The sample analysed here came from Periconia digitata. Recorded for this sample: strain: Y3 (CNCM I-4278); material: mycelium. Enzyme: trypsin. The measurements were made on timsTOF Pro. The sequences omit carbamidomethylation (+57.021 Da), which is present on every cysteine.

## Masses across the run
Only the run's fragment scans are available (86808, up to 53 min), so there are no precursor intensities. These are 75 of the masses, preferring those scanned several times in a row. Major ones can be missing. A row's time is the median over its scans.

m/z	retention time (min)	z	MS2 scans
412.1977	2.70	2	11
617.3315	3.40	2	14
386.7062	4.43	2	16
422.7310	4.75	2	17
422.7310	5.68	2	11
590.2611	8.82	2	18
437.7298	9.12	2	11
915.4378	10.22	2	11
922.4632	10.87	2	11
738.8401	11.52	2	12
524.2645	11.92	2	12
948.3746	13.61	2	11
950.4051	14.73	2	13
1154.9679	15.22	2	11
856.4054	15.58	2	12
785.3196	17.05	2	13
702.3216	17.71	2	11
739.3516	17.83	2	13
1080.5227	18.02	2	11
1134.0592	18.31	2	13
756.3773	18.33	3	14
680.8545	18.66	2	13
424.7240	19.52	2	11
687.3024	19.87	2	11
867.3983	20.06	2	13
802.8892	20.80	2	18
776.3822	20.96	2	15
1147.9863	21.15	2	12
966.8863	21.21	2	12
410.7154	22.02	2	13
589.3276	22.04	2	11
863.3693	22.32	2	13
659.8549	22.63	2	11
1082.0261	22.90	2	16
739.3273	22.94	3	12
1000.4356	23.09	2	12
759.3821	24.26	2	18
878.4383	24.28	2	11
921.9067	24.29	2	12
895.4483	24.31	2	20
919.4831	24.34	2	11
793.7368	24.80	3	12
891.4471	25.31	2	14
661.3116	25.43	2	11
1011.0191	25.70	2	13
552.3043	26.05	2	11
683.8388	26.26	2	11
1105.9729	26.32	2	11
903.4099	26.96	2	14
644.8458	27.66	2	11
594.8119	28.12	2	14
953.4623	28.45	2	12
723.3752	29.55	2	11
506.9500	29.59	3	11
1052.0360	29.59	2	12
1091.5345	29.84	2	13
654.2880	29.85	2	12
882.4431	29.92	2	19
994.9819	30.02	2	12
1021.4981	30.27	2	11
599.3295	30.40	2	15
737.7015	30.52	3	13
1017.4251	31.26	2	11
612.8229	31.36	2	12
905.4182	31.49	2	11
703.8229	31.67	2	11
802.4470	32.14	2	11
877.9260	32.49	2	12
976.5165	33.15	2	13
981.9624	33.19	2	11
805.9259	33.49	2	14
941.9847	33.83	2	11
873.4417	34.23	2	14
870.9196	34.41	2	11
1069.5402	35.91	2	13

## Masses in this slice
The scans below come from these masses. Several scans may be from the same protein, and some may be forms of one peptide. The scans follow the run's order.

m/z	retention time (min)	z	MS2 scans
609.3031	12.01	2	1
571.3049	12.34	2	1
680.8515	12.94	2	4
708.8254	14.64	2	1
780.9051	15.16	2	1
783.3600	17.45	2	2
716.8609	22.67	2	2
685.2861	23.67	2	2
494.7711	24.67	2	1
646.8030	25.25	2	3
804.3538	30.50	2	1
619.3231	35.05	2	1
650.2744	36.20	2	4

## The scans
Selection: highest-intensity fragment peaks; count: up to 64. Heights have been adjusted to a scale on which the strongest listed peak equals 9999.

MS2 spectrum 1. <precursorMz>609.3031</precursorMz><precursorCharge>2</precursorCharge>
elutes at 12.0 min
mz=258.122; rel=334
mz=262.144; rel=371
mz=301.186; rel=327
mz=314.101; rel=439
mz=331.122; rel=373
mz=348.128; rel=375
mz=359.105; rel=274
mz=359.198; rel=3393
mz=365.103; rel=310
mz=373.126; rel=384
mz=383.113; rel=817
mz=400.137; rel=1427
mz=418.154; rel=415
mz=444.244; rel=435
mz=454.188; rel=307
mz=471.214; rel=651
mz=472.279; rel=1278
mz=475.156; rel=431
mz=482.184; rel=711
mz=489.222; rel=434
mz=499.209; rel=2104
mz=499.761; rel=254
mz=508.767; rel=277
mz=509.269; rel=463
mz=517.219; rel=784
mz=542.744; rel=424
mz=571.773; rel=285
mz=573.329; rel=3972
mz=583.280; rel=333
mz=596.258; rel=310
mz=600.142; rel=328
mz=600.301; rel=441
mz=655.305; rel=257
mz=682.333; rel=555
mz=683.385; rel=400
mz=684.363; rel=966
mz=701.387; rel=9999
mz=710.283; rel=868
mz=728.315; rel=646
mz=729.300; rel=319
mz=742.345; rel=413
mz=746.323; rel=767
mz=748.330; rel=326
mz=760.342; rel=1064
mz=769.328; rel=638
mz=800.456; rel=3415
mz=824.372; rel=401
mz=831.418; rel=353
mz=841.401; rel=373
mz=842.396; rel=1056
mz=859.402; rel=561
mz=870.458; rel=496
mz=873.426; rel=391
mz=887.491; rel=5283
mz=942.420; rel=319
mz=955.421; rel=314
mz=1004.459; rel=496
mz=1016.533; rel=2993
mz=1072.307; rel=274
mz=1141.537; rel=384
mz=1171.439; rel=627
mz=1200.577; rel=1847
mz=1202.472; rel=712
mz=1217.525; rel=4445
Labelled peaks:
- y2 +SR, 262.144
- y3 +P, 359.198
- y4 +L, 472.279
- y5 +T, 573.329
- y6 +Q, 701.387
- y7 +V, 800.456
- y8 +S, 887.491
- y8^2, 444.244
- y9 +E, 1016.533
- y9^2, 508.767
- b3 +SNE, 331.122
- b4 +S, 418.154
- b5 +V, 517.219
- b7 +QT, 746.323
- b8 +L, 859.402
- y6-H2O, 683.385
- y6-NH3, 684.363
- y8-NH3, 870.458
- y9-H2O^2, 499.761
- b3-NH3, 314.101
- b4-H2O, 400.137
- b5-H2O, 499.209
- b7-H2O, 728.315
- b7-NH3, 729.300
- b8-H2O, 841.401
- b8-NH3, 842.396
- a5, 489.222
- precursor-H2O^2, 600.301
Possible sequences:
1. SNESVQTLPSR (prob. 99%)
Source protein: SH3 domain signaling protein (PDIGIT_LOCUS10426, A0A9W4UJW2)

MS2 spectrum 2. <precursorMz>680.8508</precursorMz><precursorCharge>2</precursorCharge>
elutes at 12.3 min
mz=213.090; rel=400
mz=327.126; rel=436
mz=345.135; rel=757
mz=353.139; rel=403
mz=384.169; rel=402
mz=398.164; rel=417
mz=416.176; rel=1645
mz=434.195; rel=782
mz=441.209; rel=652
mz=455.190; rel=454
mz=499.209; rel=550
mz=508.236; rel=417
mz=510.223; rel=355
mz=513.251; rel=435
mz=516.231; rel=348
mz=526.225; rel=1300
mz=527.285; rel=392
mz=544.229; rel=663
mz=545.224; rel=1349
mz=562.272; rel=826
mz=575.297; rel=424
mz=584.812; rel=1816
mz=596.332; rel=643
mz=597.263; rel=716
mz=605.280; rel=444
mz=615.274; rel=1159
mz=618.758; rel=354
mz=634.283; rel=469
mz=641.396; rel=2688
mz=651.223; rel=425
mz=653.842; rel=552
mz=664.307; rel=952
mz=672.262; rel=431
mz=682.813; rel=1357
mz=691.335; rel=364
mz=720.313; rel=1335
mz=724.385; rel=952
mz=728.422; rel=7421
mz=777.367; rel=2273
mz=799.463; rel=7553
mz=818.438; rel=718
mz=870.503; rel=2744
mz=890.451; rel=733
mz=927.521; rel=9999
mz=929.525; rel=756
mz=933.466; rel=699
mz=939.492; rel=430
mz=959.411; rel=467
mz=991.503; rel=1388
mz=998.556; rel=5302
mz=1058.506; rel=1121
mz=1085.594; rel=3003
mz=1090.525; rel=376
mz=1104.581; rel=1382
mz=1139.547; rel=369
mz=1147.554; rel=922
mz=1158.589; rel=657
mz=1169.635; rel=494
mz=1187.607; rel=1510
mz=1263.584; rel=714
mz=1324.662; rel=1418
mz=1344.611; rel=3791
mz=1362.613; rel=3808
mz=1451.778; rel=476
Labelled peaks:
- y6, 641.396
- y7 +S, 728.422
- y8 +A, 799.463
- y9 +A, 870.503
- y10 +G, 927.521
- y11 +A, 998.556
- y12 +S, 1085.594
- b9, 720.313
- b12 +PQI, 1058.506
- y13-H2O^2, 584.812
- b4-H2O, 345.135
- b5-H2O, 416.176
- b7-H2O, 544.229
- b8-H2O, 615.274
Possible sequences:
1. SSTSAGAASPQIVGK (prob. 99%)
Source protein: SH3 domain signaling protein (PDIGIT_LOCUS10426, A0A9W4UJW2)

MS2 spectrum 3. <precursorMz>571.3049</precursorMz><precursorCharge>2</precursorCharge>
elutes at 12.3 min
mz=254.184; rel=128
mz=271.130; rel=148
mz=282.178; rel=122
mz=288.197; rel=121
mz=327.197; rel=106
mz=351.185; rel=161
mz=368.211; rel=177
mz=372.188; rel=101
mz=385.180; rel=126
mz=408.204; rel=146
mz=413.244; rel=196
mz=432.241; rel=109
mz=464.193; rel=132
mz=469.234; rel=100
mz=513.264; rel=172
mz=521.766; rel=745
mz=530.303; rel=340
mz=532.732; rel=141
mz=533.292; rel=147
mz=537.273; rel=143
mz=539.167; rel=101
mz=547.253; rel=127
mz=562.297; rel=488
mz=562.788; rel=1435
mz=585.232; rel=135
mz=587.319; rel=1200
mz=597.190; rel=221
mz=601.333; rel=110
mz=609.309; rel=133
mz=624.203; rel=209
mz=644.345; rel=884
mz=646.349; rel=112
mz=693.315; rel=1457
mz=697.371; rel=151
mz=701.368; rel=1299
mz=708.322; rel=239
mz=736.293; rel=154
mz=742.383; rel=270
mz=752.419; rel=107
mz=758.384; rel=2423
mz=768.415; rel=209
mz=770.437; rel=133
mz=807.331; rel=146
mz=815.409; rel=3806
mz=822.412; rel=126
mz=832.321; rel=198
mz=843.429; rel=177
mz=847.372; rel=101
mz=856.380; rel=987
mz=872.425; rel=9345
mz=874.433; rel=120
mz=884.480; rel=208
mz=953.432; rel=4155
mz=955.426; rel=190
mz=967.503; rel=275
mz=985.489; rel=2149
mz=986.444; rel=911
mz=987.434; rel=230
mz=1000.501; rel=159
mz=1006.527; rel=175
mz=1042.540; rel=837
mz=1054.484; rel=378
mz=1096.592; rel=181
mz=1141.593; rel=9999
Labelled peaks:
- y2 +IR, 288.197
- y6, 530.303
- y7 +G, 587.319
- y8 +G, 644.345
- y9 +G, 701.368
- y9^2, 351.185
- y10 +G, 758.384
- y11 +G, 815.409
- y11^2, 408.204
- y12 +G, 872.425
- y14 +GI, 1042.540
- y14^2, 521.766
- b4, 327.197
- b14, 967.503
- y14-NH3^2, 513.264
- b8-H2O, 537.273
- precursor-H2O^2, 562.297
- precursor-NH3^2, 562.788
- precursor, 1141.593
Possible sequences:
1. VGIGGGGGGGGGAIR (prob. 99%)
Source protein: SH3 domain signaling protein (PDIGIT_LOCUS10426, A0A9W4UJW2)
Apparently also in the isolation window: STPYCSDIAK/2 at m/z 571.26, with y5 533.292, y6 693.315, y7 856.380, y8 953.432, y9 1054.484

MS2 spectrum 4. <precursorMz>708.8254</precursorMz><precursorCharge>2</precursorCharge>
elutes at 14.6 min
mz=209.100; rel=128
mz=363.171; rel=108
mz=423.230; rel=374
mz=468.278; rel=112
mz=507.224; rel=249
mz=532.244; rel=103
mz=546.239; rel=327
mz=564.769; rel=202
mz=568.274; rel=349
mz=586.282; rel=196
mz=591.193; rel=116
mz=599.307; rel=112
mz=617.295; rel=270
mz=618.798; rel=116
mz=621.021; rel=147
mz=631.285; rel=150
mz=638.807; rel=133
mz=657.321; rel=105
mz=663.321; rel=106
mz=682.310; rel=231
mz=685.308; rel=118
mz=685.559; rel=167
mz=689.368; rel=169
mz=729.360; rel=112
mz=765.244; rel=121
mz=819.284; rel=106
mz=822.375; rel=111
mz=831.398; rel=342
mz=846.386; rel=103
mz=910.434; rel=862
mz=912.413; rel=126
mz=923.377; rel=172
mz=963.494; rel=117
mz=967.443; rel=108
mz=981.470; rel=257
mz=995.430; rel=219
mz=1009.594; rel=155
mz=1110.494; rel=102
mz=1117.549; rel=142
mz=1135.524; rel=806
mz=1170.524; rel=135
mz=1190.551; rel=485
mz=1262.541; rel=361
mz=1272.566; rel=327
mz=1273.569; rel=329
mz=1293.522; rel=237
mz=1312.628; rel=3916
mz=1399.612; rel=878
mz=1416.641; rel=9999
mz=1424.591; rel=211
Labelled peaks: none
Possible sequences: unidentified

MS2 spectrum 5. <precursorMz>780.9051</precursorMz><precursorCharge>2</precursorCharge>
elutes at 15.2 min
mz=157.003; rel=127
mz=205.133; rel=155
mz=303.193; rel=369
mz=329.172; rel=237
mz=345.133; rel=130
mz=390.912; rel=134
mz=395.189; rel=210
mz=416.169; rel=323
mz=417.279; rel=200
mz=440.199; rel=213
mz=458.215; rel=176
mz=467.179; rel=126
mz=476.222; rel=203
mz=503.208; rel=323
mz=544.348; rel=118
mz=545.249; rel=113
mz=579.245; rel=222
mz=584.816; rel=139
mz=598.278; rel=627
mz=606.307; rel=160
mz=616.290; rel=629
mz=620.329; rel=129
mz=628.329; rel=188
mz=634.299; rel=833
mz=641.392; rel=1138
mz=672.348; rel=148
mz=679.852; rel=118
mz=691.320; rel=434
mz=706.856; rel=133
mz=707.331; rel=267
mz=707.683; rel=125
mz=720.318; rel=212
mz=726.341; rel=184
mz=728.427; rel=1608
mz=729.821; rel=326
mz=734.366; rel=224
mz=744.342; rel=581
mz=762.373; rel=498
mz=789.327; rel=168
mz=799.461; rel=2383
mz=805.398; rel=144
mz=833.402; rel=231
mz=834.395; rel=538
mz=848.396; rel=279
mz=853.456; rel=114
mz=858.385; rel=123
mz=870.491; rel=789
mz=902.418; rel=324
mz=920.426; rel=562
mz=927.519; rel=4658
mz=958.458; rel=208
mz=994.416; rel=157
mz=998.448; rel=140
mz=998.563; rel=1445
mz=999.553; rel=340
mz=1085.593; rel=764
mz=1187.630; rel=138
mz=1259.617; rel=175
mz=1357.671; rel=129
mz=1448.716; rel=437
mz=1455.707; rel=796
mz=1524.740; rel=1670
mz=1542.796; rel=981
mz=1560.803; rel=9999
Against scan 2, the neutral mass is about 200.11 Da heavier. The peaks in common include scan 2's y6, y7, y8, y9, y10, y11 and y12. Moved by the same mass: that scan's b9 to 920.426 (b11 here).
Labelled peaks:
- y5, 544.348
- y6 +P, 641.392
- y7 +S, 728.427
- y8 +A, 799.461
- y9 +A, 870.491
- y10 +G, 927.519
- y11 +A, 998.563
- y12 +S, 1085.593
- b7, 634.299
- b8 +G, 691.320
- b9 +A, 762.373
- b10 +A, 833.402
- b11 +S, 920.426
- b15, 1357.671
- y9-NH3, 853.456
- y13-H2O^2, 584.816
- y14-H2O^2, 628.329
- y15-NH3^2, 672.348
- b5-H2O, 458.215
- b6-H2O, 545.249
- b7-H2O, 616.290
- b9-H2O, 744.342
- b11-H2O, 902.418
- a7, 606.307
- a9, 734.366
- a10, 805.398
- precursor, 1560.803
Possible sequences:
1. ISSSTSAGAASPQIVGK (prob. 99%)
Source protein: SH3 domain signaling protein (PDIGIT_LOCUS10426, A0A9W4UJW2)

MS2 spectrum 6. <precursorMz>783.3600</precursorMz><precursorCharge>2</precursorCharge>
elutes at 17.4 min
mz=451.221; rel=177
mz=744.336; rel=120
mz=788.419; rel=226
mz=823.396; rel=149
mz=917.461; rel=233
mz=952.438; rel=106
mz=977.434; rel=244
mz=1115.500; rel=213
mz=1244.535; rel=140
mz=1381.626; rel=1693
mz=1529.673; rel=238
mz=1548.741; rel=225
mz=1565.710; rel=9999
Labelled peaks:
- y7, 823.396
- y8 +E, 952.438
- y9 +Y, 1115.500
- y10 +E, 1244.535
- b8, 977.434
Possible sequences:
1. AIHEYEYADEGLR (prob. 99%)
Source protein: SH3 domain signaling protein (PDIGIT_LOCUS10426, A0A9W4UJW2)

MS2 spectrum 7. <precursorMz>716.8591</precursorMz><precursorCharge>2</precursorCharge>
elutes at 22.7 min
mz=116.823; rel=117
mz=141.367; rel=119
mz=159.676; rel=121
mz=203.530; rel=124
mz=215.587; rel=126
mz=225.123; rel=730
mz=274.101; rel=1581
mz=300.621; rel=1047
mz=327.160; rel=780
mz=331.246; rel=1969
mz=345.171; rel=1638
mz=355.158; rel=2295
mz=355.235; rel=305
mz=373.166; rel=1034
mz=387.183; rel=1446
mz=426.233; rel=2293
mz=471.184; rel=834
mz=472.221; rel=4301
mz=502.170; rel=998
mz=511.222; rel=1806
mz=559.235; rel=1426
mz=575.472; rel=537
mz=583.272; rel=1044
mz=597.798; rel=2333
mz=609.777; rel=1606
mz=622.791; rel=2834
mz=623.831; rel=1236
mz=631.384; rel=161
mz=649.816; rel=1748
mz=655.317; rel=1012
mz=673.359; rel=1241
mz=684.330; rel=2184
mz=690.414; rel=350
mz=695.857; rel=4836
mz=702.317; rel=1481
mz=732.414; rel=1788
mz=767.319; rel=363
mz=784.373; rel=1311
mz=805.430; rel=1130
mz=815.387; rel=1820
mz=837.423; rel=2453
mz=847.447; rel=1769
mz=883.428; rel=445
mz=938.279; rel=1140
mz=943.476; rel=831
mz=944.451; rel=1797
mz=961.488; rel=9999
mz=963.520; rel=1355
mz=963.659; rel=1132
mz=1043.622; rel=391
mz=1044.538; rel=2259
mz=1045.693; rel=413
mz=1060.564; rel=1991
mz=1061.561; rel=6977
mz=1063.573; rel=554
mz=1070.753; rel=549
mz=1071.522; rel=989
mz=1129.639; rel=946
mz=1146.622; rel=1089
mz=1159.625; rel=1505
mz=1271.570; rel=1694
Labelled peaks: none
Possible sequences: no confident match

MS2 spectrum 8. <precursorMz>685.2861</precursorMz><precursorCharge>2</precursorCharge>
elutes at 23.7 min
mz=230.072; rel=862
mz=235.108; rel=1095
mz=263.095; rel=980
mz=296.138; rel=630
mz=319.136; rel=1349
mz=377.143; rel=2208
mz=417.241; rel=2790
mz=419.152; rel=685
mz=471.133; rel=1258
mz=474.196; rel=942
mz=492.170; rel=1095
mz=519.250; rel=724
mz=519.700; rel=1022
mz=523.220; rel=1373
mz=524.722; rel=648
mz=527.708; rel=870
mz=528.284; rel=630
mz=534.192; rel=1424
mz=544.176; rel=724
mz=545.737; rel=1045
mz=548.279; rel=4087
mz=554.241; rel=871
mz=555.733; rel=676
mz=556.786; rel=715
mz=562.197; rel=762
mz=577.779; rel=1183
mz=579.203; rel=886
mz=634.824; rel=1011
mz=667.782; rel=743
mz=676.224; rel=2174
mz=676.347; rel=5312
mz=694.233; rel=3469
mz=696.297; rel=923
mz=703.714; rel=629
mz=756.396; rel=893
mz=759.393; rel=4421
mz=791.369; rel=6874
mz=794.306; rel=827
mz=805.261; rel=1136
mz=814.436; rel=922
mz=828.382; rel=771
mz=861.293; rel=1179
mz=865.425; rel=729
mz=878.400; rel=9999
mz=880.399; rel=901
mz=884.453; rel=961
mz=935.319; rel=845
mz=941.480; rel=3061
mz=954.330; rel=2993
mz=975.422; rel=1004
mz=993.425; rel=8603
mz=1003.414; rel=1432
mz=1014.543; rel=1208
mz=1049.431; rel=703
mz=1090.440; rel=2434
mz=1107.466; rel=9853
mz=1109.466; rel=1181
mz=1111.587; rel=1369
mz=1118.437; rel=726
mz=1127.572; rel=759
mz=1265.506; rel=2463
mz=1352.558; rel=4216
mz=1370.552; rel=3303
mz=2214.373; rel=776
Labelled peaks:
- y3 +LER, 417.241
- y4 +M, 548.279
- y5 +Q, 676.347
- y6 +D, 791.369
- y7 +S, 878.400
- y8 +D, 993.425
- y9 +N, 1107.466
- y9^2, 554.241
- b3 +DFN, 377.143
- b4 +D, 492.170
- b5 +S, 579.203
- b6 +D, 694.233
- y8-H2O, 975.422
- y9-NH3, 1090.440
- b6-H2O, 676.224
- b7-NH3, 805.261
- b8-H2O, 935.319
- a2, 235.108
Possible sequences:
1. DFNDSDQMLER (prob. 99%)
Source protein: SH3 domain signaling protein (PDIGIT_LOCUS10426, A0A9W4UJW2)

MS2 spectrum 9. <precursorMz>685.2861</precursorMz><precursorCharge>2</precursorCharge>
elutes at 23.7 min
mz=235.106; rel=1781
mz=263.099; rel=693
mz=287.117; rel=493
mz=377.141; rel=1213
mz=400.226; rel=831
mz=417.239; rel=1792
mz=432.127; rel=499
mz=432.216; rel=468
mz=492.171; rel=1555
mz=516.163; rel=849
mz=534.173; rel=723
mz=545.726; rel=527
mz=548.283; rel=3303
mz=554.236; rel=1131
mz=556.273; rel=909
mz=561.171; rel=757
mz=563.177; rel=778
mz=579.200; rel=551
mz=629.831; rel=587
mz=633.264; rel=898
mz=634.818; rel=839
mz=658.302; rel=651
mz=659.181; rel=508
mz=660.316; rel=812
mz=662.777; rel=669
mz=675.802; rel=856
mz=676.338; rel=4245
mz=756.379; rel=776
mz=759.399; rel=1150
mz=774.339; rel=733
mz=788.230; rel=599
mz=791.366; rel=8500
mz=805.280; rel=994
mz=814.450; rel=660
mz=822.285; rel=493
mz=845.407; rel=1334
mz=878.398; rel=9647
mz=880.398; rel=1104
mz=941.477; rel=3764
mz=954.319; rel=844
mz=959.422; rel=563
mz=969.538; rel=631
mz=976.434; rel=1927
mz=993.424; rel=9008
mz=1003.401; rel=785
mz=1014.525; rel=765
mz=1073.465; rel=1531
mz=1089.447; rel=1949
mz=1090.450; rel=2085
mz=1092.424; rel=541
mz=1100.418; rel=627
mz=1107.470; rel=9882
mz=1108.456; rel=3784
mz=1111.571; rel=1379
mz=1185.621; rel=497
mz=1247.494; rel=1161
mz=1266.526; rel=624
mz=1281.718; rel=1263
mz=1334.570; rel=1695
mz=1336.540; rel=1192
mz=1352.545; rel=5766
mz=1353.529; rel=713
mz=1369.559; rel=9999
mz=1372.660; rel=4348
Same precursor as scan 8 and at about the same time. The peaks in common include scan 8's y3, y4, y5, y6, y7, y8, y9 and y9^2.
Labelled peaks:
- y3 +LER, 417.239
- y4 +M, 548.283
- y5 +Q, 676.338
- y6 +D, 791.366
- y7 +S, 878.398
- y8 +D, 993.424
- y9 +N, 1107.470
- y9^2, 554.236
- b2 +DF, 263.099
- b3 +N, 377.141
- b4 +D, 492.171
- b5 +S, 579.200
- b7 +DQ, 822.285
- y6-NH3, 774.339
- y9-H2O, 1089.447
- y9-NH3, 1090.450
- y9-NH3^2, 545.726
- a2, 235.106
- precursor, 1369.559
Possible sequences:
1. DFNDSDQMLER (prob. 99%)
Source protein: SH3 domain signaling protein (PDIGIT_LOCUS10426, A0A9W4UJW2)

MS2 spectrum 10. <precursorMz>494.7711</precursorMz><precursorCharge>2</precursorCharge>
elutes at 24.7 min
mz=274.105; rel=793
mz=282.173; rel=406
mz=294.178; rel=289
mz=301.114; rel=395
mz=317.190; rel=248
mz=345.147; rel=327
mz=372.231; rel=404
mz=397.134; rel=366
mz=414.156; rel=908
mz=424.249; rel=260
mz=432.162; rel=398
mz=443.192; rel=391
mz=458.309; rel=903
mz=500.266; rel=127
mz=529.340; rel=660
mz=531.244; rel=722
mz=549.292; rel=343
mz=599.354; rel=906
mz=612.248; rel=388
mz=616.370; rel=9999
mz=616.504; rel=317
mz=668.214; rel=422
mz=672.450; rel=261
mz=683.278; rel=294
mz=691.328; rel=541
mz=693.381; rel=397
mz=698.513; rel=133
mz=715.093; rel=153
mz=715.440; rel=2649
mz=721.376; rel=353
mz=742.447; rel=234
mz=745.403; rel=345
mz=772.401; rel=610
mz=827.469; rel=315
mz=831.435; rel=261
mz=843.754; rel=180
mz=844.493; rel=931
Labelled peaks:
- y4, 458.309
- y6 +TG, 616.370
- y7 +V, 715.440
- b3 +GDT, 274.105
- b6 +VTG, 531.244
- y6-NH3, 599.354
Possible sequences:
1. GDTVTGLGIR (prob. 30%)
2. other (prob. 70%)
Source protein: SH3 domain signaling protein (PDIGIT_LOCUS10426, A0A9W4UJW2), if the peptide is right

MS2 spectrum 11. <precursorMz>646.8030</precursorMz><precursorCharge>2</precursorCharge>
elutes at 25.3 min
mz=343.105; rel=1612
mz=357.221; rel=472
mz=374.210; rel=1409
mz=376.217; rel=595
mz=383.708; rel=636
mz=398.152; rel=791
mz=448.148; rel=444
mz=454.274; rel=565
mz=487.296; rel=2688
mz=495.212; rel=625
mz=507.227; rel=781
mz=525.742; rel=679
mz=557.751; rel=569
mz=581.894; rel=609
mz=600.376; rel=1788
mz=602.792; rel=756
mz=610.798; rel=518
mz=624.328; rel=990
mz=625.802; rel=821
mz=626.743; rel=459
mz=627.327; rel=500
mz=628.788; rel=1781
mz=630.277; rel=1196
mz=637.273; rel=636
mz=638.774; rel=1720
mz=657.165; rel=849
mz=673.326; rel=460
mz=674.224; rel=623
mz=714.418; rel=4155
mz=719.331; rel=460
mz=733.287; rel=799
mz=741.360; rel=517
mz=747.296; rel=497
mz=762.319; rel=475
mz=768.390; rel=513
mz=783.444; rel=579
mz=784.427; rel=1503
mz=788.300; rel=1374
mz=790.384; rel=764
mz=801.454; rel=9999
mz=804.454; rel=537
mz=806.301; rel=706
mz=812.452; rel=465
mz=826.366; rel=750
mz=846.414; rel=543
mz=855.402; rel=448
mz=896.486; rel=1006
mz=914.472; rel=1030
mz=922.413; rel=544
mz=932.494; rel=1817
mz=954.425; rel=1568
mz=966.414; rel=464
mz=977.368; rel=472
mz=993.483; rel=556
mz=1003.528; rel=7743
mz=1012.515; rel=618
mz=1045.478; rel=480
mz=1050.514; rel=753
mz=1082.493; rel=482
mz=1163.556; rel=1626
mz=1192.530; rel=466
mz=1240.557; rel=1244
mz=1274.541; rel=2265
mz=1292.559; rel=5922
Labelled peaks:
- y3 +AQR, 374.210
- y4 +L, 487.296
- y5 +L, 600.376
- y6 +N, 714.418
- y7 +S, 801.454
- y8 +M, 932.494
- y9 +A, 1003.528
- y10 +C, 1163.556
- b7, 806.301
- y7-H2O, 783.444
- y7-NH3, 784.427
- y8-H2O, 914.472
- b3-H2O, 343.105
- b7-H2O, 788.300
Possible sequences:
1. ECAMSNLLAQR (prob. 99%)
Source protein: RING-type domain-containing protein (PDIGIT_LOCUS10183, A0A9W4UJG4)

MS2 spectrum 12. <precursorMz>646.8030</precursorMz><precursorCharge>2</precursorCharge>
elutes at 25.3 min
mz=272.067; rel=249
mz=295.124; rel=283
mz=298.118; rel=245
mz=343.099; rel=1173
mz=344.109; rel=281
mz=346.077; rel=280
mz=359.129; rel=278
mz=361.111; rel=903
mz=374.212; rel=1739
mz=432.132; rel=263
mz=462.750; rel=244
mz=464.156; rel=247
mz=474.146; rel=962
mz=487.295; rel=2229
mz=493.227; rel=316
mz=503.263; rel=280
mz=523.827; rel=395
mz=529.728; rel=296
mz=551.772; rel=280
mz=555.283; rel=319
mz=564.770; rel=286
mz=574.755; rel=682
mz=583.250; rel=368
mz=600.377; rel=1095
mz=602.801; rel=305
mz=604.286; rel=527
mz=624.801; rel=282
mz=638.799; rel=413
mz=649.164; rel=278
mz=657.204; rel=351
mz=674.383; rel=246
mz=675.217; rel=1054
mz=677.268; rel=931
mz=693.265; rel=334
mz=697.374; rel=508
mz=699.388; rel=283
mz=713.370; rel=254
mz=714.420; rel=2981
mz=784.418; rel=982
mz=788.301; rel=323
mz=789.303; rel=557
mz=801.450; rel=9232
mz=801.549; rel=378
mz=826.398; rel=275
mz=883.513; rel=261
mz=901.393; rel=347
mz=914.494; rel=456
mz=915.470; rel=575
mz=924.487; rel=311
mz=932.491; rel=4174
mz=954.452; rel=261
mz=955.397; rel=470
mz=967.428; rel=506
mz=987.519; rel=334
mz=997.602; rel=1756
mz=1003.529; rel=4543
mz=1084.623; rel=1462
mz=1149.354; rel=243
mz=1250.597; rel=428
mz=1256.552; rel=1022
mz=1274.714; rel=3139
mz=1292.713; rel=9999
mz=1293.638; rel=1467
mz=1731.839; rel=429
Same precursor as scan 11 and at about the same time. The peaks in common include scan 11's y3, y4, y5, y6, y7, y8 and y9.
Labelled peaks:
- y3 +AQR, 374.212
- y4 +L, 487.295
- y5 +L, 600.377
- y6 +N, 714.420
- y7 +S, 801.450
- y8 +M, 932.491
- y9 +A, 1003.529
- b3 +ECA, 361.111
- y7-NH3, 784.418
- y8-NH3, 915.470
- b2-H2O, 272.067
- b4-H2O, 474.146
- b6-H2O, 675.217
- b7-H2O, 788.301
Possible sequences:
1. ECAMSNLLAQR (prob. 99%)
Source protein: RING-type domain-containing protein (PDIGIT_LOCUS10183, A0A9W4UJG4)

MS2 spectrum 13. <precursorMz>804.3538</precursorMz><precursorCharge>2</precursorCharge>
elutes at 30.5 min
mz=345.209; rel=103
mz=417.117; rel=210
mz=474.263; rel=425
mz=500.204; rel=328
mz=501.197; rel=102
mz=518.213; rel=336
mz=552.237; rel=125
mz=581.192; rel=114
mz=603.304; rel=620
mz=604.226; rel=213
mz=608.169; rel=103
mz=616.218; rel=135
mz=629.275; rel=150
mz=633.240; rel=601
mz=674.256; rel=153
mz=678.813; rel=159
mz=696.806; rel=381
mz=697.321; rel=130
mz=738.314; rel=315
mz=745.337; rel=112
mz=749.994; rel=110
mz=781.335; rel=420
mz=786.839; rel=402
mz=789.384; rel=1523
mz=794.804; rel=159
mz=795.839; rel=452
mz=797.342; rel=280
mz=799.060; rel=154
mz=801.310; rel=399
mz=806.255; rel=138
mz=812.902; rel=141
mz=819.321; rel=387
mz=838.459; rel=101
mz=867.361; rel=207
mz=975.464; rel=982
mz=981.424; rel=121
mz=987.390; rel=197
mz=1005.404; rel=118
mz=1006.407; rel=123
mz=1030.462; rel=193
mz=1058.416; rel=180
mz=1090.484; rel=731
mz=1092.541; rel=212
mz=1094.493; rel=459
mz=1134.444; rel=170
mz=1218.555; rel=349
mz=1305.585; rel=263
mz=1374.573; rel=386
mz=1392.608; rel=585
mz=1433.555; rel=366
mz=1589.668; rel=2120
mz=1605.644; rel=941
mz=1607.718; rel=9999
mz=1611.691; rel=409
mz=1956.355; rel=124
Labelled peaks:
- y4, 474.263
- y5 +E, 603.304
- y6 +W, 789.384
- y7 +W, 975.464
- y8 +D, 1090.484
- y9 +Q, 1218.555
- y10 +S, 1305.585
- y11 +S, 1392.608
- y11^2, 696.806
- b5, 518.213
- b6 +D, 633.240
- b7 +W, 819.321
- b8 +W, 1005.404
- b9 +E, 1134.444
- b5-H2O, 500.204
- b5-NH3, 501.197
- b6-NH3, 616.218
- b7-H2O, 801.310
- b8-H2O, 987.390
- precursor-NH3^2, 795.839
- b8 13C, 1006.407
Possible sequences:
1. TNSSQDWWEGELR (prob. 99%)
Source protein: SH3 domain signaling protein (PDIGIT_LOCUS10426, A0A9W4UJW2)

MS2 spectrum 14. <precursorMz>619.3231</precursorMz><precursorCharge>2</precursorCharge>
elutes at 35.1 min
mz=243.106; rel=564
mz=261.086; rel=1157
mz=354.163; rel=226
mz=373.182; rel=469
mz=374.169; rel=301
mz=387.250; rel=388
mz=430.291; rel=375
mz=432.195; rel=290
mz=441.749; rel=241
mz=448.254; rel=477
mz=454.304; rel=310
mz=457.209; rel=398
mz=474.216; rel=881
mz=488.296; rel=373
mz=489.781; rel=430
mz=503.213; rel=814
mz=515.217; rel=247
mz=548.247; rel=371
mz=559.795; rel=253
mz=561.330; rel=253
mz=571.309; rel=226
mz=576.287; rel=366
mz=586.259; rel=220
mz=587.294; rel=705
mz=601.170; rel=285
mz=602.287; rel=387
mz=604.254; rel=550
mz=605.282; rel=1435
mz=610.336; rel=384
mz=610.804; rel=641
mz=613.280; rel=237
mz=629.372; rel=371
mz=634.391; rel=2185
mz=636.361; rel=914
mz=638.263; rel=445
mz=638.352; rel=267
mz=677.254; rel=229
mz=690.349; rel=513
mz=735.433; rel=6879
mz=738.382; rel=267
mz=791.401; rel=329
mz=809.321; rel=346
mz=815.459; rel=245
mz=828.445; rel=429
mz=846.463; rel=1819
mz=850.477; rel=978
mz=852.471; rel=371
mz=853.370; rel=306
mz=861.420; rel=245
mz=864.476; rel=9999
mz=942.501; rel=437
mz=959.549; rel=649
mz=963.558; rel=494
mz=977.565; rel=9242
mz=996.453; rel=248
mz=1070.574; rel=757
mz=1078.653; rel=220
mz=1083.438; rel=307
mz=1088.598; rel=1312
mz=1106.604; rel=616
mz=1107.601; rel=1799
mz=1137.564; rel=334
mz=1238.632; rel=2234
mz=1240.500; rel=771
Labelled peaks:
- y4, 430.291
- y6 +GF, 634.391
- y7 +T, 735.433
- y8 +E, 864.476
- y9 +I, 977.565
- y10 +E, 1106.604
- b2 +ME, 261.086
- b3 +I, 374.169
- b4 +E, 503.213
- b5 +T, 604.254
- y8-H2O, 846.463
- y9-H2O, 959.549
- y10-H2O, 1088.598
- b5-H2O, 586.259
- precursor-NH3^2, 610.804
Possible sequences:
1. MEIETGFGLLK (prob. 99%)
Source protein: SH3 domain signaling protein (PDIGIT_LOCUS10426, A0A9W4UJW2)

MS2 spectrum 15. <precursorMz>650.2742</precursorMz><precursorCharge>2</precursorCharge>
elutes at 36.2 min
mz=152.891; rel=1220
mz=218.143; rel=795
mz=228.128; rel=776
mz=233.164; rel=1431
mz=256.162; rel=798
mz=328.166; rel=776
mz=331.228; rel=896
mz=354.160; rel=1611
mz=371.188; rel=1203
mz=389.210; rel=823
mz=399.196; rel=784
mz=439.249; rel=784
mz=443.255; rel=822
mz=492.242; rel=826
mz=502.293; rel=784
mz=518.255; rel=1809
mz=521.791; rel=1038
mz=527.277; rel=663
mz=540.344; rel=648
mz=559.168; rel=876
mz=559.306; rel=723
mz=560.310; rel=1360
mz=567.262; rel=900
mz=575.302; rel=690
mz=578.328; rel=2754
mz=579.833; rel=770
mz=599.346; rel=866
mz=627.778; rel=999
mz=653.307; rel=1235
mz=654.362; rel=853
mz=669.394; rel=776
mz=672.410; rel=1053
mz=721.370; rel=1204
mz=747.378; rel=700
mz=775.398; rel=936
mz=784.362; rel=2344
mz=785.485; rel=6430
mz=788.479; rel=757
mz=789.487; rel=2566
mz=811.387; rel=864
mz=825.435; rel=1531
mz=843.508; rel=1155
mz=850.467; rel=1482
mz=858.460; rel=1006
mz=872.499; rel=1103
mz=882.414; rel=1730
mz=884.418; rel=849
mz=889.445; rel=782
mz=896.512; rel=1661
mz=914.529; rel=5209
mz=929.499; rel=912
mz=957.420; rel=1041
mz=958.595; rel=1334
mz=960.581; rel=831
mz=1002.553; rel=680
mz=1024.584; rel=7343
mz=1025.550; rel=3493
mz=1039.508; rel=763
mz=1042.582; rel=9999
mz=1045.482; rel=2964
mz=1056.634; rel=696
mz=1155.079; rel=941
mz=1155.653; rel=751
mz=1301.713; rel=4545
Labelled peaks: none
Possible sequences: no confident match

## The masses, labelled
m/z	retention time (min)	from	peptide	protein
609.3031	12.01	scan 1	SNESVQTLPSR	SH3 domain signaling protein (A0A9W4UJW2)
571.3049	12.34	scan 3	VGIGGGGGGGGGAIR	SH3 domain signaling protein (A0A9W4UJW2)
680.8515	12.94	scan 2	SSTSAGAASPQIVGK	SH3 domain signaling protein (A0A9W4UJW2)
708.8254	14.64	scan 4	unassigned	-
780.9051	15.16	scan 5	ISSSTSAGAASPQIVGK	SH3 domain signaling protein (A0A9W4UJW2)
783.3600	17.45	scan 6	AIHEYEYADEGLR	SH3 domain signaling protein (A0A9W4UJW2)
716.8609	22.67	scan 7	unassigned	-
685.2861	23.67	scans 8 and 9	DFNDSDQMLER	SH3 domain signaling protein (A0A9W4UJW2)
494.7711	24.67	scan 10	GDTVTGLGIR (only a guess)	SH3 domain signaling protein (A0A9W4UJW2), if the peptide is right
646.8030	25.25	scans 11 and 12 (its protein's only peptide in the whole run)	ECAMSNLLAQR	RING-type domain-containing protein (A0A9W4UJG4) (rests on one peptide)
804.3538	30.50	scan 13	TNSSQDWWEGELR	SH3 domain signaling protein (A0A9W4UJW2)
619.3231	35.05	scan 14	MEIETGFGLLK	SH3 domain signaling protein (A0A9W4UJW2)
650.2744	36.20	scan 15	unassigned	-

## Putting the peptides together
- Scans 1, 2, 3, 5, 6, 8, 9, 13 and 14: 8 peptides of SH3 domain signaling protein (PDIGIT_LOCUS10426, A0A9W4UJW2). These scans cover residues 30-40, 183-195, 263-273, 300-314, 317-327, 406-422 and 469-481 of its 493 residues. Scan 10 may belong here too.